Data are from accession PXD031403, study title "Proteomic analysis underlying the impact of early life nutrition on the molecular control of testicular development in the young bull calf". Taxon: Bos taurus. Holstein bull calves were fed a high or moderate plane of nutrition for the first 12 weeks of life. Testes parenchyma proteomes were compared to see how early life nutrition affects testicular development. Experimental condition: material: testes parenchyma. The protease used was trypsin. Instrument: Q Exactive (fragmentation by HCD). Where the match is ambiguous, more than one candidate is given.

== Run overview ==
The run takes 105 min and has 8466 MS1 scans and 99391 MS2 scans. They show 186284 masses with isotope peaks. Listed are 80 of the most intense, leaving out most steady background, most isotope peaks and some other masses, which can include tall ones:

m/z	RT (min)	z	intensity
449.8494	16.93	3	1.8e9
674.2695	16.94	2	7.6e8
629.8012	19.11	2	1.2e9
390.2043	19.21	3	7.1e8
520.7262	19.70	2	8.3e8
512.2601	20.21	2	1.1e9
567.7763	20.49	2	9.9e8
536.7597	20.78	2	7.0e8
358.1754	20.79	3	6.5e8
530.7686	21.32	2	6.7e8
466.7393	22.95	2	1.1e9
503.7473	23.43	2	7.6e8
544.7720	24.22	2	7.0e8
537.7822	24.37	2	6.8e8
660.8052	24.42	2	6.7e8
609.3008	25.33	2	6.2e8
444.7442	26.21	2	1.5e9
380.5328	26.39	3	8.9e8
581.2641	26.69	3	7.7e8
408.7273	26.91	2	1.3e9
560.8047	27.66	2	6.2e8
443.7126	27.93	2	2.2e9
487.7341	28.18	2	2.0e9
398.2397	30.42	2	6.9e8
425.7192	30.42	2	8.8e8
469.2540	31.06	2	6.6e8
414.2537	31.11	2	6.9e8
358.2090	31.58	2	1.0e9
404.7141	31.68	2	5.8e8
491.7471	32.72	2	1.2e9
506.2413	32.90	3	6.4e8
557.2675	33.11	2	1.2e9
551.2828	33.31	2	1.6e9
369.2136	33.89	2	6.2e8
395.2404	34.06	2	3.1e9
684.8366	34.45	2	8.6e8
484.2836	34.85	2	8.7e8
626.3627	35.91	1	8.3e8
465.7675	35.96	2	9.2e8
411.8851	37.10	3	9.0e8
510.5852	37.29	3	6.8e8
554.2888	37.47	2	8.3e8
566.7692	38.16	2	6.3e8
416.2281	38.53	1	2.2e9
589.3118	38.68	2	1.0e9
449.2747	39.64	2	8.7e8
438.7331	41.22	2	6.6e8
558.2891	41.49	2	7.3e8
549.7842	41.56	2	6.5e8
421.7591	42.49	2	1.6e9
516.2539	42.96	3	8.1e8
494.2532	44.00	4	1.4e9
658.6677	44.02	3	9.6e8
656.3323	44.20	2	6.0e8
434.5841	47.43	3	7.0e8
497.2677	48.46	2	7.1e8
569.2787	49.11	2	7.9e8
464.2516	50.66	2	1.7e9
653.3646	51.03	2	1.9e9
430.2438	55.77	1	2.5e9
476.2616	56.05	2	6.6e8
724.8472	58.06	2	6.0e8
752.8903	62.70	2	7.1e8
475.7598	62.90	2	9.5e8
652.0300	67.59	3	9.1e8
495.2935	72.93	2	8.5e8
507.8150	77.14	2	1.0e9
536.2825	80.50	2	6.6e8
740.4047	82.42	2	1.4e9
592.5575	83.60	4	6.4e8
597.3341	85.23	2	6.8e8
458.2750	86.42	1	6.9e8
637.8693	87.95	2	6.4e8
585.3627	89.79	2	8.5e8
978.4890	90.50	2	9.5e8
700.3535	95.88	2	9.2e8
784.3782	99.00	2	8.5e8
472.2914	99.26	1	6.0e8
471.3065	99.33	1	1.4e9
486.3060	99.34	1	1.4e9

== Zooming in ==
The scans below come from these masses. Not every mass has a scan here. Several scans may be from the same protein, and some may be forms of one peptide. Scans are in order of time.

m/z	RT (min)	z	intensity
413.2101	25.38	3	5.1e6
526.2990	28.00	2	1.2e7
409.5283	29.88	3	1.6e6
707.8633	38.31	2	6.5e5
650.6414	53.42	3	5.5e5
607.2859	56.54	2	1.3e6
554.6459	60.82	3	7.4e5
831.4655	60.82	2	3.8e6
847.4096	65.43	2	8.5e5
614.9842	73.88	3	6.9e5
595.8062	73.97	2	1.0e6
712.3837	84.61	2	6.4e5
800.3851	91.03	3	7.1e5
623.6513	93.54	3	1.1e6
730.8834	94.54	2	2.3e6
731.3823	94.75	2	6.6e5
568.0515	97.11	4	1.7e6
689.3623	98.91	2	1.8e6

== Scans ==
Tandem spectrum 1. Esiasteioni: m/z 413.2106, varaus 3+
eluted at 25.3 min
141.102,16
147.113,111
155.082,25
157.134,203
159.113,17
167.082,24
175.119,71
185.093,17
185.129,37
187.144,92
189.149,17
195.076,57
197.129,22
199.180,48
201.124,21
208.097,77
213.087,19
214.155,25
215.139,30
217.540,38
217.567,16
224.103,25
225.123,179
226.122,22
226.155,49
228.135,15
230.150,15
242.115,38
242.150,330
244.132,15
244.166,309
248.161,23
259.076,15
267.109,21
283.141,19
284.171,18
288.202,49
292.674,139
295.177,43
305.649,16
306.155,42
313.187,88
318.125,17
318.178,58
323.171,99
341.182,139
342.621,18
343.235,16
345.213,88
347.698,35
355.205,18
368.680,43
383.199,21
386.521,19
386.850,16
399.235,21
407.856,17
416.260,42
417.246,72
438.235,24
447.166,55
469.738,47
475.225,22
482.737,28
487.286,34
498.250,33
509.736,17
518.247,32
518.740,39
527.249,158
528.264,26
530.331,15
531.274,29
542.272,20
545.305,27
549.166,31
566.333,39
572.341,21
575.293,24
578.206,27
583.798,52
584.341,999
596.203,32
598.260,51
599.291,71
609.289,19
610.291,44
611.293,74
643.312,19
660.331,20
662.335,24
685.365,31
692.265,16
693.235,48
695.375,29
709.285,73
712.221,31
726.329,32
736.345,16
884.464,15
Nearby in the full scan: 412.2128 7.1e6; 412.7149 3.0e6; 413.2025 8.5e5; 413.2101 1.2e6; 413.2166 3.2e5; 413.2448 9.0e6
Labelled peaks: 147.113 = y1; 157.134 = a2; 185.129 = b2; 230.150 = y2-H2O; 248.161 = y2; 345.213 = y3; 355.205 = y6++; 469.738 = y8++; 518.247 = y9-H2O++; 518.740 = y9-NH3++; 527.249 = y9++; 572.341 = y5; 583.798 = y10++
Rank 1: ALDNDHNLPTK, 90%

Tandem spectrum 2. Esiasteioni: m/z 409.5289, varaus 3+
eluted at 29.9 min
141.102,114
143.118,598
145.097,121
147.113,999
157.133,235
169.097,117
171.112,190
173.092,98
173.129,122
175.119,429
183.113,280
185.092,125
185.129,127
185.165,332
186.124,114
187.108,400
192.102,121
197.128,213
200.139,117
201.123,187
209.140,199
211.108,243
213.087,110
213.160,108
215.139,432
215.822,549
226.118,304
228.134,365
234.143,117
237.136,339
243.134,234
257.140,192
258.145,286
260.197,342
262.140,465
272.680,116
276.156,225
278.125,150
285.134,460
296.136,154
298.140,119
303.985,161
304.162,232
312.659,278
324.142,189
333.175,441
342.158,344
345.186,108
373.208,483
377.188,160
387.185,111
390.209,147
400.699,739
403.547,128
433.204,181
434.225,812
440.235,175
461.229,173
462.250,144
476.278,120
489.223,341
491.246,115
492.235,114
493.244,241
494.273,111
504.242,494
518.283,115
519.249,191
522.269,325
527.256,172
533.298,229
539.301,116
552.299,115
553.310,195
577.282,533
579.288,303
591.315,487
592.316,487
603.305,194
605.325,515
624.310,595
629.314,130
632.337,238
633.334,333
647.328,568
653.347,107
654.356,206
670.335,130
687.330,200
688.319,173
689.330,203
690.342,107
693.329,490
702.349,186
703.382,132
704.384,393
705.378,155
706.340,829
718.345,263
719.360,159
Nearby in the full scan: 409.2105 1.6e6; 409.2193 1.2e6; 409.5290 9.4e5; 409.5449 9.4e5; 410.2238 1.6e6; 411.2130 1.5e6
Labelled peaks: 147.113 = y1; 257.140 = a2; 285.134 = b2; 312.659 = y5++; 324.142 = b3-H2O; 342.158 = b3; 461.229 = a4; 489.223 = b4; 527.256 = y4; 624.310 = y5
Rank 1: HFGFNPDQHK, 90%

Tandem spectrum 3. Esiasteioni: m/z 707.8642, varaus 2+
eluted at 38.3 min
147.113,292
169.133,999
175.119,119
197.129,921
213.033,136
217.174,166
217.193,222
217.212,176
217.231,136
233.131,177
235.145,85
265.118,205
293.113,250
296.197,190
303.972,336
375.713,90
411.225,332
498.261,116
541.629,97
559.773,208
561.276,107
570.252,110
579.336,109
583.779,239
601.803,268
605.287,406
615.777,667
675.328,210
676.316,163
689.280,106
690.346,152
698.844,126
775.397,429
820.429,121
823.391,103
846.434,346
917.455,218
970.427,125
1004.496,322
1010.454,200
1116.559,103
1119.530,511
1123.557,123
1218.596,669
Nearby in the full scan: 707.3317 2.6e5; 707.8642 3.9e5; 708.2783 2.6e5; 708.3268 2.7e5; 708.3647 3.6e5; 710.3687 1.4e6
Labelled peaks: 147.113 = y1; 169.133 = a2; 197.129 = b2; 296.197 = b3; 411.225 = b4; 498.261 = b5; 605.287 = y6; 775.397 = y8; 846.434 = y9; 1004.496 = y11; 1119.530 = y12; 1218.596 = y13
Rank 1: PVVDSAAGLGNETGK, 99%

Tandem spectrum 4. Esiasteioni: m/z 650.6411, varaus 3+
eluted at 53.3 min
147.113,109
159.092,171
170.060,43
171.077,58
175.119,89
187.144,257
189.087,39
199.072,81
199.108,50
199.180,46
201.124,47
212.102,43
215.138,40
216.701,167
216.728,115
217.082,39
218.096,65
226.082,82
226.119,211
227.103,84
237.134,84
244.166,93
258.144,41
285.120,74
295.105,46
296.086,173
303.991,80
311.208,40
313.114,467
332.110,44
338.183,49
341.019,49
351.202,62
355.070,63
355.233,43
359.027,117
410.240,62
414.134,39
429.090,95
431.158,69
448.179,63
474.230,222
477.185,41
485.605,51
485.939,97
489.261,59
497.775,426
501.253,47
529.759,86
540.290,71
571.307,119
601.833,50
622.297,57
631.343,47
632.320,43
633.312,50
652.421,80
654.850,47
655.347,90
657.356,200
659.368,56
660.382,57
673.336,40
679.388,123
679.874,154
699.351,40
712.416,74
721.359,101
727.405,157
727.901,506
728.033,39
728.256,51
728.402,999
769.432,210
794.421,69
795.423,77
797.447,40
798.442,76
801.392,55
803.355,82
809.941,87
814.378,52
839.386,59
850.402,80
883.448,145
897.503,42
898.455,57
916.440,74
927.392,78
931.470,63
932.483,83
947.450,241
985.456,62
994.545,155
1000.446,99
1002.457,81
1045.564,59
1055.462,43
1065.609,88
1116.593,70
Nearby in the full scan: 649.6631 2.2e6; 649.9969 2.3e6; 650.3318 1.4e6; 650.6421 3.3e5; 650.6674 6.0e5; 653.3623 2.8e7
Labelled peaks: 147.113 = y1; 159.092 = imm. W; 201.124 = y2-NH3; 474.230 = y8++; 622.297 = y5; 657.356 = y6-CH4SO; 721.359 = y6; 803.355 = b6; 850.402 = y7; 916.440 = b7; 947.450 = y8; 985.456 = b8-H2O
Rank 1: WTTHYNLSPEVQEM[Oxidation]AK, 90%

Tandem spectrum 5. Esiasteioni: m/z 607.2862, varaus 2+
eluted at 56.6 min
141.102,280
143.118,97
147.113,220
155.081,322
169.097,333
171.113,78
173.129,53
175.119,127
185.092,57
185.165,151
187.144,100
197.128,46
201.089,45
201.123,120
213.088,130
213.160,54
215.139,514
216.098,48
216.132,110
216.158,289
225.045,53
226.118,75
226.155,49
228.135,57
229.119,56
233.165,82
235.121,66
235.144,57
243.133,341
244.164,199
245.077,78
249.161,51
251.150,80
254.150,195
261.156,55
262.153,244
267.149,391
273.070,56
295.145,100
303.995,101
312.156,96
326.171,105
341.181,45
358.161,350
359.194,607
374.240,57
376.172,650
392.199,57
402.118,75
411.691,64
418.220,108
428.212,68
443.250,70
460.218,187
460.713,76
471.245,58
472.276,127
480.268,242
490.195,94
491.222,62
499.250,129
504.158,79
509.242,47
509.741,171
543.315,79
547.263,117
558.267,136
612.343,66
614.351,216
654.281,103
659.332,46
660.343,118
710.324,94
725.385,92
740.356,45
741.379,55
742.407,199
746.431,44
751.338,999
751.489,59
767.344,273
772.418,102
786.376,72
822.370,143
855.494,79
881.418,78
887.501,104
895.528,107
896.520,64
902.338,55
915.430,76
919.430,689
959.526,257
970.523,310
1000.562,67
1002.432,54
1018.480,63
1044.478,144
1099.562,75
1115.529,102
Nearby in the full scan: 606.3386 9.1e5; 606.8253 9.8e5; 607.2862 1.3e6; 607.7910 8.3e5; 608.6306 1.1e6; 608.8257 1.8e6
Labelled peaks: 175.119 = y1; 262.153 = y2; 267.149 = a2; 295.145 = b2; 376.172 = y6++; 392.199 = b3; 411.691 = y7++; 460.218 = y8++; 490.195 = internal PYND; 491.222 = y4; 654.281 = y5; 751.338 = y6; 822.370 = y7; 919.430 = y8
Rank 1: FFPAPYNDSR, 99%

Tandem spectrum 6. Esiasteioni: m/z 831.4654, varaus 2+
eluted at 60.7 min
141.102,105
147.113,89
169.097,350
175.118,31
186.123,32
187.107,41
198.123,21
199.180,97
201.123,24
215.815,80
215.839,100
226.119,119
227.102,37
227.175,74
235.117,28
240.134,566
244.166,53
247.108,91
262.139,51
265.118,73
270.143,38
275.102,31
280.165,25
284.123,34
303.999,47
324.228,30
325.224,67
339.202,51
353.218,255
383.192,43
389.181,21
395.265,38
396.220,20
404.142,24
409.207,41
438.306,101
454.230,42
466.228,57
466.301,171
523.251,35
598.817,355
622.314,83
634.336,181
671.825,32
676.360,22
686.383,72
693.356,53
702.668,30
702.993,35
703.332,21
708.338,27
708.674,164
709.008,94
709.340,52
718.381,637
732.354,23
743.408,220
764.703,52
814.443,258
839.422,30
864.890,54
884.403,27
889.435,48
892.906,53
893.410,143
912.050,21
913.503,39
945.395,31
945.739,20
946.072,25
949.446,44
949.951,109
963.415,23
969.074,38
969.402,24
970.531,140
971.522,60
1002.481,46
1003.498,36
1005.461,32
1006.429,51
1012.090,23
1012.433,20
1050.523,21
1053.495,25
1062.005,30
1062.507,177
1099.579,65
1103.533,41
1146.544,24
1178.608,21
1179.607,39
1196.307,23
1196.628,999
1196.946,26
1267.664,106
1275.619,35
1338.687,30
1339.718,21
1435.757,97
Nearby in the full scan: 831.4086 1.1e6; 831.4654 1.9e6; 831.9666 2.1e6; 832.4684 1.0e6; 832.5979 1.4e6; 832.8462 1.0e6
Labelled peaks: 141.102 = internal PA-CO; 147.113 = y1; 169.097 = internal PA; 198.123 = internal PQ-CO; 199.180 = a2; 226.119 = internal PQ; 227.102 = internal PE; 227.175 = b2; 240.134 = internal PAA; 284.123 = internal PEG; 324.228 = b3; 353.218 = internal LPAA; 383.192 = internal PEGV; 395.265 = b4; 438.306 = a5; 454.230 = internal PEGVA; 466.228 = internal PAAPE; 466.301 = b5; 523.251 = internal PAAPEG; 598.817 = y12++; 634.336 = y13++; 686.383 = y6; 718.381 = y15++; 743.408 = y7; 814.443 = y8; 913.503 = y9; 970.531 = y10; 1099.579 = y11; 1178.608 = y12-H2O; 1179.607 = y12-NH3; 1196.628 = y12; 1267.664 = y13; 1435.757 = y15
Rank 1: LLPAAPEGVAGPQSNLK, 99%

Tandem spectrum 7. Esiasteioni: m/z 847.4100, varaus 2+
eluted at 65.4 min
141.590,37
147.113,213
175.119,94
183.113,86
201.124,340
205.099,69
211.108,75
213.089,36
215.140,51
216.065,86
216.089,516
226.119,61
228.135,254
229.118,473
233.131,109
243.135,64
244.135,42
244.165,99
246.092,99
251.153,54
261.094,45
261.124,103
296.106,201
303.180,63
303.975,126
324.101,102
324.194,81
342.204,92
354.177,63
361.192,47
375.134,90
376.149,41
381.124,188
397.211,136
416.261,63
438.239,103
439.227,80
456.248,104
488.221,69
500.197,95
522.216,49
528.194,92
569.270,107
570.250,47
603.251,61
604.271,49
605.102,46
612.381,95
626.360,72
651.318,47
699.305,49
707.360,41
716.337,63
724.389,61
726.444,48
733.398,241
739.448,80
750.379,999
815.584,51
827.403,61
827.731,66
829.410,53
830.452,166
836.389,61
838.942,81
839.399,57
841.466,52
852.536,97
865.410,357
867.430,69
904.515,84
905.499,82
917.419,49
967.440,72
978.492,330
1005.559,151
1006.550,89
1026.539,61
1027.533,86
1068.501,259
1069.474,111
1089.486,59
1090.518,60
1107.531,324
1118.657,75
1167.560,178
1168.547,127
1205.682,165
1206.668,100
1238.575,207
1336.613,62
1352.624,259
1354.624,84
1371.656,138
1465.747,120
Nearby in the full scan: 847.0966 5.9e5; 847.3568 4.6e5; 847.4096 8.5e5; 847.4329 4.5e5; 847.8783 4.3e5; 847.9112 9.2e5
Labelled peaks: 147.113 = y1; 201.124 = a2; 211.108 = b2-H2O; 229.118 = b2; 324.194 = b3-H2O; 342.204 = b3; 354.177 = internal PQQ; 375.134 = internal NME; 397.211 = y3; 438.239 = b4-H2O; 439.227 = b4-NH3; 456.248 = b4; 488.221 = internal INME; 569.270 = b5-H2O; 604.271 = internal PQQSY; 699.305 = b6-NH3; 716.337 = b6; 750.379 = y6; 829.410 = b7; 865.410 = y7; 978.492 = y8; 1090.518 = y9-NH3; 1107.531 = y9; 1238.575 = y10; 1352.624 = y11
Rank 1: EVINMELDPQQSYK, 99%

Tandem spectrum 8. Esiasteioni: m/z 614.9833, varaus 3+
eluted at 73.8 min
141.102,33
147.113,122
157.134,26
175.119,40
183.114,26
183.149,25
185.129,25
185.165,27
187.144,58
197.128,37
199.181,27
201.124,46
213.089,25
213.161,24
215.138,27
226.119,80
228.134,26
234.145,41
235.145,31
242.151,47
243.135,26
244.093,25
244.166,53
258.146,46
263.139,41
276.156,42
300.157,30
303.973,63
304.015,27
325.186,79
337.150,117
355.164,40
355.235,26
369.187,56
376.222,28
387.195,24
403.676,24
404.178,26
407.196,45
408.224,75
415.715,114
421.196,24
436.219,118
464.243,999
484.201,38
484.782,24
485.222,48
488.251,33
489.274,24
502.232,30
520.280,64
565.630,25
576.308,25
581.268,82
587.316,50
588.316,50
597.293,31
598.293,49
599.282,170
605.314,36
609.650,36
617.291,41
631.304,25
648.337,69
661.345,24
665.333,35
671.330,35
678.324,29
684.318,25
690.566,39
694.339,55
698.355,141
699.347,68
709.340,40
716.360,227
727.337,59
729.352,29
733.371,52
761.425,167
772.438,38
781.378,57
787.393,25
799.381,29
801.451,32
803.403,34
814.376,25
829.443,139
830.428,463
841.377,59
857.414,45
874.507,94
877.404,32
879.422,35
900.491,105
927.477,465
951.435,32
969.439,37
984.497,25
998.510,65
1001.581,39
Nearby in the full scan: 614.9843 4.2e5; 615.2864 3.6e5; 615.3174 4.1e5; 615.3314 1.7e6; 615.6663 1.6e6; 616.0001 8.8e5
Labelled peaks: 147.113 = y1; 213.089 = b2-H2O; 258.146 = y2-H2O; 276.156 = y2; 355.164 = b6-H2O++; 355.235 = internal QLL; 369.187 = b3-H2O; 387.195 = b3; 407.196 = y3; 421.196 = b7++; 485.222 = b8++; 502.232 = internal QLME; 520.280 = y4; 581.268 = b5-H2O; 599.282 = b5; 648.337 = y5; 699.347 = a6; 727.337 = b6; 761.425 = y6; 841.377 = b7; 874.507 = y7; 951.435 = b8-H2O; 969.439 = b8
Rank 1: ETRPDQNQLLQLMEK, 99%

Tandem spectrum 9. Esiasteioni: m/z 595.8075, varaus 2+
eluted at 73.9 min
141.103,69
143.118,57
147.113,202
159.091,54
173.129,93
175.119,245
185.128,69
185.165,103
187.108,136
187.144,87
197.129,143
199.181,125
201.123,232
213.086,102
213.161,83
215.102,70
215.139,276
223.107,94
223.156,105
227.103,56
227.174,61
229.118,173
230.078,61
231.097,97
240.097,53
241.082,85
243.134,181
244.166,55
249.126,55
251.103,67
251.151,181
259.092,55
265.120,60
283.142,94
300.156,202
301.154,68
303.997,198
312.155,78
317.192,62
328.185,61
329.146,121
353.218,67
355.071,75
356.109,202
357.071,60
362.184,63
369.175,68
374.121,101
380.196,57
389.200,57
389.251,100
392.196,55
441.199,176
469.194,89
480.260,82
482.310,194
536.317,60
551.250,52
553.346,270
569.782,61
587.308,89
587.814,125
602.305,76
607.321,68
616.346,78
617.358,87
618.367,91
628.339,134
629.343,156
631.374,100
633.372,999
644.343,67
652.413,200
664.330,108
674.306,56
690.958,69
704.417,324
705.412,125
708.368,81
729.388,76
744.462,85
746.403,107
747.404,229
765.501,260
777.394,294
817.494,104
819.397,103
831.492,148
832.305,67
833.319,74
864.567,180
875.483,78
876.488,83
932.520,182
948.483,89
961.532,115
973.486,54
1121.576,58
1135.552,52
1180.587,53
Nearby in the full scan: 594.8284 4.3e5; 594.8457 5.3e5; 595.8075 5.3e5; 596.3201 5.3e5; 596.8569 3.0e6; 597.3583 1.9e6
Labelled peaks: 175.119 = y1; 231.097 = a2; 241.082 = b2-H2O; 259.092 = b2; 300.156 = internal DLA; 317.192 = y5++; 356.109 = b3-H2O; 374.121 = b3; 389.251 = y3; 469.194 = b4-H2O; 536.317 = y4; 616.346 = y5-NH3; 633.372 = y5; 704.417 = y6; 817.494 = y7; 932.520 = y8
Rank 1: EEDLAPFTLR, 99%
Likely interfering peptide: HLEINPDHSIIETLR (3+, m/z 596.32): 251.151 = b2; 380.196 = b3; 607.321 = b5; 631.374 = y5; 744.462 = y6; 819.397 = b7; 831.492 = y7

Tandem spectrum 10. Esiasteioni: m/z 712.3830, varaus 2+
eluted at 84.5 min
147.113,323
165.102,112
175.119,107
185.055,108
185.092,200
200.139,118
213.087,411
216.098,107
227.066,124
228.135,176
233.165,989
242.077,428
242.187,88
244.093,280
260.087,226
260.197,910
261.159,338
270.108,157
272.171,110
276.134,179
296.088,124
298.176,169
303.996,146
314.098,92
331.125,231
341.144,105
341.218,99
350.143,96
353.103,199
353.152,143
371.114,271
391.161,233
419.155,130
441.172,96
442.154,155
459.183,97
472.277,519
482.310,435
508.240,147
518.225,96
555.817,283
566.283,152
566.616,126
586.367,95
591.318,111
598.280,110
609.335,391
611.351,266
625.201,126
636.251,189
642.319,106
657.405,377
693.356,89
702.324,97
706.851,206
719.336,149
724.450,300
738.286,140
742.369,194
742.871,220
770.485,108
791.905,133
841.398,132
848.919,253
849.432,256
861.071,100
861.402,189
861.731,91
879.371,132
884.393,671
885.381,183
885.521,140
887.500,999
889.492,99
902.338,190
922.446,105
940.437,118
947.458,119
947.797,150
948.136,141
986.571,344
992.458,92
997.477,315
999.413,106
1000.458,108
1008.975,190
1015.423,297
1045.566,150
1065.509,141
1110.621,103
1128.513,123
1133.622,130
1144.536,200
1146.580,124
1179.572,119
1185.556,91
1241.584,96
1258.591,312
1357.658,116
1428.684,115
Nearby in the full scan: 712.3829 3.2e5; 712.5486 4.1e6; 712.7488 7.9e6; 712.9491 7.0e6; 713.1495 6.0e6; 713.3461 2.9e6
Labelled peaks: 175.119 = y1; 555.817 = y10++; 586.367 = y5; 657.405 = y6; 770.485 = y7; 885.521 = y8; 1110.621 = y10
Rank 1: EPSPQDIAQAVLR, 90%
Likely interfering peptide: SPLIIFSDC[Carbamidomethyl]DMK (2+, m/z 713.34): 147.113 = y1; 185.092 = b2; 298.176 = b3; 902.338 = y7; 1015.423 = y8; 1128.513 = y9; 1241.584 = y10

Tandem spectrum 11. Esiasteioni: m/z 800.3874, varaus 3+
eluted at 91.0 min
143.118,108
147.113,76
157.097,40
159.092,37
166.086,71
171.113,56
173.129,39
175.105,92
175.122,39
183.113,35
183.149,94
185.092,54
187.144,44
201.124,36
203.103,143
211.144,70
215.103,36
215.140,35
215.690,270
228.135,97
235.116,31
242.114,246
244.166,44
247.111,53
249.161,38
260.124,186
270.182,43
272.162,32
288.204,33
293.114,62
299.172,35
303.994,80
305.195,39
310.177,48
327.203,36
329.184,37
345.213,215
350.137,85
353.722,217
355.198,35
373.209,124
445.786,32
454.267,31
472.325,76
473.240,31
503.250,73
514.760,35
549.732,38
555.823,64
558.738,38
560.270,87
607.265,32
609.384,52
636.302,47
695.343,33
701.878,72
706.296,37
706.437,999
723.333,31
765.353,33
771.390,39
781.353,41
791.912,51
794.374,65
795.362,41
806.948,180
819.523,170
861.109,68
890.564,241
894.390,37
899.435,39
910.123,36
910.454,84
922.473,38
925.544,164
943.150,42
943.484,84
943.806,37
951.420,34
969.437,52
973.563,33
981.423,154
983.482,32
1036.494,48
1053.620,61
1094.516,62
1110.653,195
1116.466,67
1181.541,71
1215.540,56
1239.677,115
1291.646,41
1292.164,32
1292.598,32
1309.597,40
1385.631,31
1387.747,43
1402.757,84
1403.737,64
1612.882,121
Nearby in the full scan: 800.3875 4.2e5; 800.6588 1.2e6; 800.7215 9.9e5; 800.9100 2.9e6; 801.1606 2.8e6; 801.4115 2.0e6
Labelled peaks: 147.113 = y1; 228.135 = b2; 299.172 = b3; 310.177 = y2; 473.240 = b5; 636.302 = y4; 765.353 = y5; 794.374 = prec-H2O+++; 894.390 = y6; 981.423 = y7; 1094.516 = y8; 1181.541 = y9; 1309.597 = y10
Rank 1: LNASSLGQFTAQSLSEEYYYK, 90%
Likely interfering peptide: TTGIVM[Oxidation]DSGDGVTHTVPIYEGYALPHAILR (4+, m/z 800.66): 203.103 = b2; 260.124 = b3; 288.204 = y2; 373.209 = b4; 472.325 = y4; 609.384 = y5; 706.437 = y6; 819.523 = y7; 890.564 = y8; 1053.620 = y9; 1110.653 = y10; 1402.757 = y12; 1612.882 = y14

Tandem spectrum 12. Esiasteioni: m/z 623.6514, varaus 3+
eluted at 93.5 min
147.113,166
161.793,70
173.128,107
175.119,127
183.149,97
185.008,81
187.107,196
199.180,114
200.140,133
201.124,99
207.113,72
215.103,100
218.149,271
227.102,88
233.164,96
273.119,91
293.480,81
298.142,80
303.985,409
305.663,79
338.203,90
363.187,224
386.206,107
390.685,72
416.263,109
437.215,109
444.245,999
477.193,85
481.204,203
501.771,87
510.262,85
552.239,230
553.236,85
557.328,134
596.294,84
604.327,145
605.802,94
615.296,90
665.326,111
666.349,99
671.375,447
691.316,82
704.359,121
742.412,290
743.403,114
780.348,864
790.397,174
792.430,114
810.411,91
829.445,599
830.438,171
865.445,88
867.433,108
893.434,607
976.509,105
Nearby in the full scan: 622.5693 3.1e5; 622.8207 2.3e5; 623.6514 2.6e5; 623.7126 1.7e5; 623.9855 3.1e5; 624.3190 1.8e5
Labelled peaks: 147.113 = y1; 200.140 = y2-H2O; 201.124 = y2-NH3; 218.149 = y2; 227.102 = internal PE; 273.119 = internal SAN; 298.142 = internal PEA; 386.206 = internal SANL; 390.685 = b7++; 437.215 = internal DIHA; 444.245 = y4; 481.204 = b4; 552.239 = b5; 557.328 = y5; 665.326 = b6; 671.375 = y6; 742.412 = y7; 780.348 = b7; 829.445 = y8; 865.445 = a8; 893.434 = b8; 976.509 = y9
Rank 1: DDIHALDIFSANLPEAK, 99%

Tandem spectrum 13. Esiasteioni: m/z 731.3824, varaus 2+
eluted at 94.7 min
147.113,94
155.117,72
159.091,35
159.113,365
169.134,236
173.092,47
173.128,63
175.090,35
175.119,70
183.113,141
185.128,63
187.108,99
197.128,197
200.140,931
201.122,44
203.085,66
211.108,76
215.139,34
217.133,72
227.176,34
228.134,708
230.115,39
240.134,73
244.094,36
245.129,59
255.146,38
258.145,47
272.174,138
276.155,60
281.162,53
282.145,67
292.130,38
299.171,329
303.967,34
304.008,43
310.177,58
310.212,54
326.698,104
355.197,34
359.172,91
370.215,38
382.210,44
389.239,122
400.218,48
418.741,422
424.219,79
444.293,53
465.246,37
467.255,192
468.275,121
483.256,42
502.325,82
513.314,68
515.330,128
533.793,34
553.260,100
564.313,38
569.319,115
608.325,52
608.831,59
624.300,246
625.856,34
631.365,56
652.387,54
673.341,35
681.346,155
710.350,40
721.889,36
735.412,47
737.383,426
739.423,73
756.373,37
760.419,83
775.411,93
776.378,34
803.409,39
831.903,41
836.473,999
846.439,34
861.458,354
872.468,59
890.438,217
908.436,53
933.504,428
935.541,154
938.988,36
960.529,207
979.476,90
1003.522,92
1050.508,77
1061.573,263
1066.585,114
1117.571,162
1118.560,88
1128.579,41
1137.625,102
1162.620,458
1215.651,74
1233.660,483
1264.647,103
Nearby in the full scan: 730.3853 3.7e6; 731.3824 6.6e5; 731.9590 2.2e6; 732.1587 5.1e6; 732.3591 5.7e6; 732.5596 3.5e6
Labelled peaks: 169.134 = a2; 175.119 = y1; 197.128 = b2; 255.146 = y2-NH3; 272.174 = y2; 513.314 = y4; 681.346 = y11++; 775.411 = y6; 890.438 = y7; 1003.522 = y8; 1117.571 = y9
Rank 1: VPFNIDFDQLPR at M+1, 90%

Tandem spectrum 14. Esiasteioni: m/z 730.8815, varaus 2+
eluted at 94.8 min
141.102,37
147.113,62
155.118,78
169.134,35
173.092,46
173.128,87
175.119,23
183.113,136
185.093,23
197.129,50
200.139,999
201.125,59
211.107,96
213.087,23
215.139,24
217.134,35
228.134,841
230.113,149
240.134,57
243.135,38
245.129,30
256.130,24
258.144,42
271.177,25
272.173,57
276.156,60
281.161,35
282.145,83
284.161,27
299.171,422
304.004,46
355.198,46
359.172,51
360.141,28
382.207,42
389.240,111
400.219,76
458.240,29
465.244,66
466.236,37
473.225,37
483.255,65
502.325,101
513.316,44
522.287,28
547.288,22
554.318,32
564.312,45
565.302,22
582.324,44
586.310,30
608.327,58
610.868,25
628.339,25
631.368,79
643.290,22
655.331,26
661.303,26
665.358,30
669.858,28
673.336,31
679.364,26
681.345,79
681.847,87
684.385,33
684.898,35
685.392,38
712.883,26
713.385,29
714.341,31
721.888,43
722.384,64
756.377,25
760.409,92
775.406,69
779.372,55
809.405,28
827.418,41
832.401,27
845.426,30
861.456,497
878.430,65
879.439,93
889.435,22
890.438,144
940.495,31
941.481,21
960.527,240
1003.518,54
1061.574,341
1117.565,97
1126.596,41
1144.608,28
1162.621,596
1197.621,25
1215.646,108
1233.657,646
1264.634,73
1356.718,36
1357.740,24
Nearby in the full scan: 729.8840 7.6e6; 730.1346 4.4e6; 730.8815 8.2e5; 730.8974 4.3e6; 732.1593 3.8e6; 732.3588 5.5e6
Labelled peaks: 169.134 = a2; 175.119 = y1; 197.129 = b2; 272.173 = y2; 458.240 = b4; 513.316 = y4; 628.339 = y5; 681.345 = y11++; 681.847 = y11++ M+1; 775.406 = y6; 890.438 = y7; 1003.518 = y8; 1117.565 = y9; 1264.634 = y10
Rank 1: VPFNIDFDQLPR, 90%
Likely interfering peptide: NLATTVTEEILEK (2+, m/z 730.90): 147.113 = y1; 228.134 = b2; 276.156 = y2; 299.171 = b3; 389.240 = y3; 400.219 = b4; 502.325 = y4; 631.368 = y5; 760.409 = y6; 861.456 = y7; 960.527 = y8; 1061.574 = y9; 1162.621 = y10; 1233.657 = y11

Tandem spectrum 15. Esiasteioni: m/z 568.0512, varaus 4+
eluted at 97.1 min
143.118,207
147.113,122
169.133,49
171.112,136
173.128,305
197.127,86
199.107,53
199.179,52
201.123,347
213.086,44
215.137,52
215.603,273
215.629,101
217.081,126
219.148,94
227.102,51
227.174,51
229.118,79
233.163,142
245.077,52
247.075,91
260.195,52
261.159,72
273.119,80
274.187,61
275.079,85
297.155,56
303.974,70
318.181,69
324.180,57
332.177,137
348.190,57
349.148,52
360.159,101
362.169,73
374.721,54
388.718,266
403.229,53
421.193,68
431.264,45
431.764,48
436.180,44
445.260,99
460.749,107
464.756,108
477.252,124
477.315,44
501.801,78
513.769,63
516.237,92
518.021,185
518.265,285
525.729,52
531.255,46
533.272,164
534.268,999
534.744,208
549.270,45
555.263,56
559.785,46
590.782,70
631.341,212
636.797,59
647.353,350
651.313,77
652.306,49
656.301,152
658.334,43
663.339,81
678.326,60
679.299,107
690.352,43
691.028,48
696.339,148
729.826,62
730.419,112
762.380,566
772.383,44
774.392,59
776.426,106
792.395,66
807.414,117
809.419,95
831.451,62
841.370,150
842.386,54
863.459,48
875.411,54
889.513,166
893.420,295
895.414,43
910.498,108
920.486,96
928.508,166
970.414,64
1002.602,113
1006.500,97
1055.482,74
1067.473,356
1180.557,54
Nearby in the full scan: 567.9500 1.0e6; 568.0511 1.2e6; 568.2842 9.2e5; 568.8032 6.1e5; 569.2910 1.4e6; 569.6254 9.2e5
Labelled peaks: 147.113 = y1; 173.128 = a2; 201.123 = b2; 421.193 = y8++; 518.021 = y19++++; 525.729 = y10-NH3++; 590.782 = y11++; 656.301 = y6; 690.352 = y19+++; 841.370 = y8; 863.459 = b8; 920.486 = y17-NH3++; 970.414 = y9; 1067.473 = y10; 1180.557 = y11
Rank 1: ISPDTVLHLILPEGQGGHEEK, 90%
Likely interfering peptide: AVFVDLEPTVIDEVR (3+, m/z 567.97): 171.112 = b2; 274.187 = y2; 318.181 = b3; 403.229 = y3; 631.341 = y5; 831.451 = y7; 928.508 = y8

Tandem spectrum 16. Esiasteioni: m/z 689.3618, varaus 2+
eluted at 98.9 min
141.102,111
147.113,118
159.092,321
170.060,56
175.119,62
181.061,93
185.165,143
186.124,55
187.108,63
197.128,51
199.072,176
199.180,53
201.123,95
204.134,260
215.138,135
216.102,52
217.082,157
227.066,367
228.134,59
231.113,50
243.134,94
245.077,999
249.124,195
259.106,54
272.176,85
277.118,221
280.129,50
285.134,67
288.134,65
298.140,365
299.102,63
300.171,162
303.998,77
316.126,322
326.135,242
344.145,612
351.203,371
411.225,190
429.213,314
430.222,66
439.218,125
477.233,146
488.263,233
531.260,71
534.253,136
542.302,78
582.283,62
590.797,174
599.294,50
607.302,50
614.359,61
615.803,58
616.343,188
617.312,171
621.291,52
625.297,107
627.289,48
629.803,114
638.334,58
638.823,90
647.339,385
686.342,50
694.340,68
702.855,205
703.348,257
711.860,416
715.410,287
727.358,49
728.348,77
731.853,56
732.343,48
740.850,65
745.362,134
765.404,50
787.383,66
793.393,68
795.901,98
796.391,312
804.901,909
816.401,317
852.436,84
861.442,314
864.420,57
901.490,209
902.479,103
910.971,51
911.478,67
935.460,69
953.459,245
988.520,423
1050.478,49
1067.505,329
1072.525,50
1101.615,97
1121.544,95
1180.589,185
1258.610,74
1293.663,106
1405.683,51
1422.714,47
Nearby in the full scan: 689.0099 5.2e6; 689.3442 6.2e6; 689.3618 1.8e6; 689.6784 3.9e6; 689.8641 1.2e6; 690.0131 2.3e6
Labelled peaks: 159.092 = imm. W; 175.119 = y1; 249.124 = a2; 259.106 = b2-H2O; 277.118 = b2; 477.233 = b4; 542.302 = y9-H2O++; 616.343 = y5; 715.410 = y6; 901.490 = y7; 988.520 = y8; 1072.525 = b9-H2O; 1101.615 = y9
Rank 1: EFISWVQEALR, 90%
Likely interfering peptide: EDVIWELLNHAQEHFGK (3+, m/z 689.01): 147.113 = y1; 204.134 = y2; 245.077 = b2; 344.145 = b3; 351.203 = y3; 488.263 = y4; 745.362 = y6; 816.401 = y7; 953.459 = y8; 1067.505 = y9; 1180.589 = y10; 1293.663 = y11; 1422.714 = y12

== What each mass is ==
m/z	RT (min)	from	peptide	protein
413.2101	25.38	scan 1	ALDNDHNLPTK	E3 ubiquitin-protein ligase RNF213 (A0A3Q1LV49)
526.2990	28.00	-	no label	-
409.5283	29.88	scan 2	HFGFNPDQHK	E3 ubiquitin-protein ligase RNF213 (A0A3Q1LV49)
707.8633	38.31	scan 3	PVVDSAAGLGNETGK	E3 ubiquitin-protein ligase RNF213 (A0A3Q1LV49)
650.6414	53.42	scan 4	WTTHYNLSPEVQEM[Oxidation]AK	E3 ubiquitin-protein ligase RNF213 (A0A3Q1LV49)
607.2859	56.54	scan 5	FFPAPYNDSR	E3 ubiquitin-protein ligase RNF213 (A0A3Q1LV49)
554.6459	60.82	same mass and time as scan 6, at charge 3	LLPAAPEGVAGPQSNLK	E3 ubiquitin-protein ligase RNF213 (A0A3Q1LV49)
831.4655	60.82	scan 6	LLPAAPEGVAGPQSNLK	E3 ubiquitin-protein ligase RNF213 (A0A3Q1LV49)
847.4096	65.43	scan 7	EVINMELDPQQSYK	E3 ubiquitin-protein ligase RNF213 (A0A3Q1LV49)
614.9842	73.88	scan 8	ETRPDQNQLLQLMEK	E3 ubiquitin-protein ligase RNF213 (A0A3Q1LV49)
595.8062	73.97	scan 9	EEDLAPFTLR	E3 ubiquitin-protein ligase RNF213 (A0A3Q1LV49)
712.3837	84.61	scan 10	EPSPQDIAQAVLR	E3 ubiquitin-protein ligase RNF213 (A0A3Q1LV49)
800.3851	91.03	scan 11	LNASSLGQFTAQSLSEEYYYK	E3 ubiquitin-protein ligase RNF213 (A0A3Q1LV49)
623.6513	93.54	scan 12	DDIHALDIFSANLPEAK	E3 ubiquitin-protein ligase RNF213 (A0A3Q1LV49)
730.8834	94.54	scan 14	VPFNIDFDQLPR	E3 ubiquitin-protein ligase RNF213 (A0A3Q1LV49)
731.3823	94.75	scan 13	VPFNIDFDQLPR at M+1	E3 ubiquitin-protein ligase RNF213 (A0A3Q1LV49)
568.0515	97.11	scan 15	ISPDTVLHLILPEGQGGHEEK	E3 ubiquitin-protein ligase RNF213 (A0A3Q1LV49)
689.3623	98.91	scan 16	EFISWVQEALR	E3 ubiquitin-protein ligase RNF213 (A0A3Q1LV49)

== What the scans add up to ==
- Scans 1, 2, 3, 4, 5, 6, 7, 8, 9, 10, 11, 12, 13, 14, 15 and 16: 15 peptides of E3 ubiquitin-protein ligase RNF213 (LOC509283, A0A3Q1LV49). These scans cover residues 36-52, 440-449, 783-797, 930-944, 1262-1277, 1467-1477, 1539-1549, 1598-1618, 2178-2191, 2327-2336, 2400-2411, 2751-2760, 3014-3026, 3032-3048 and 3310-3330 of its 5229 residues.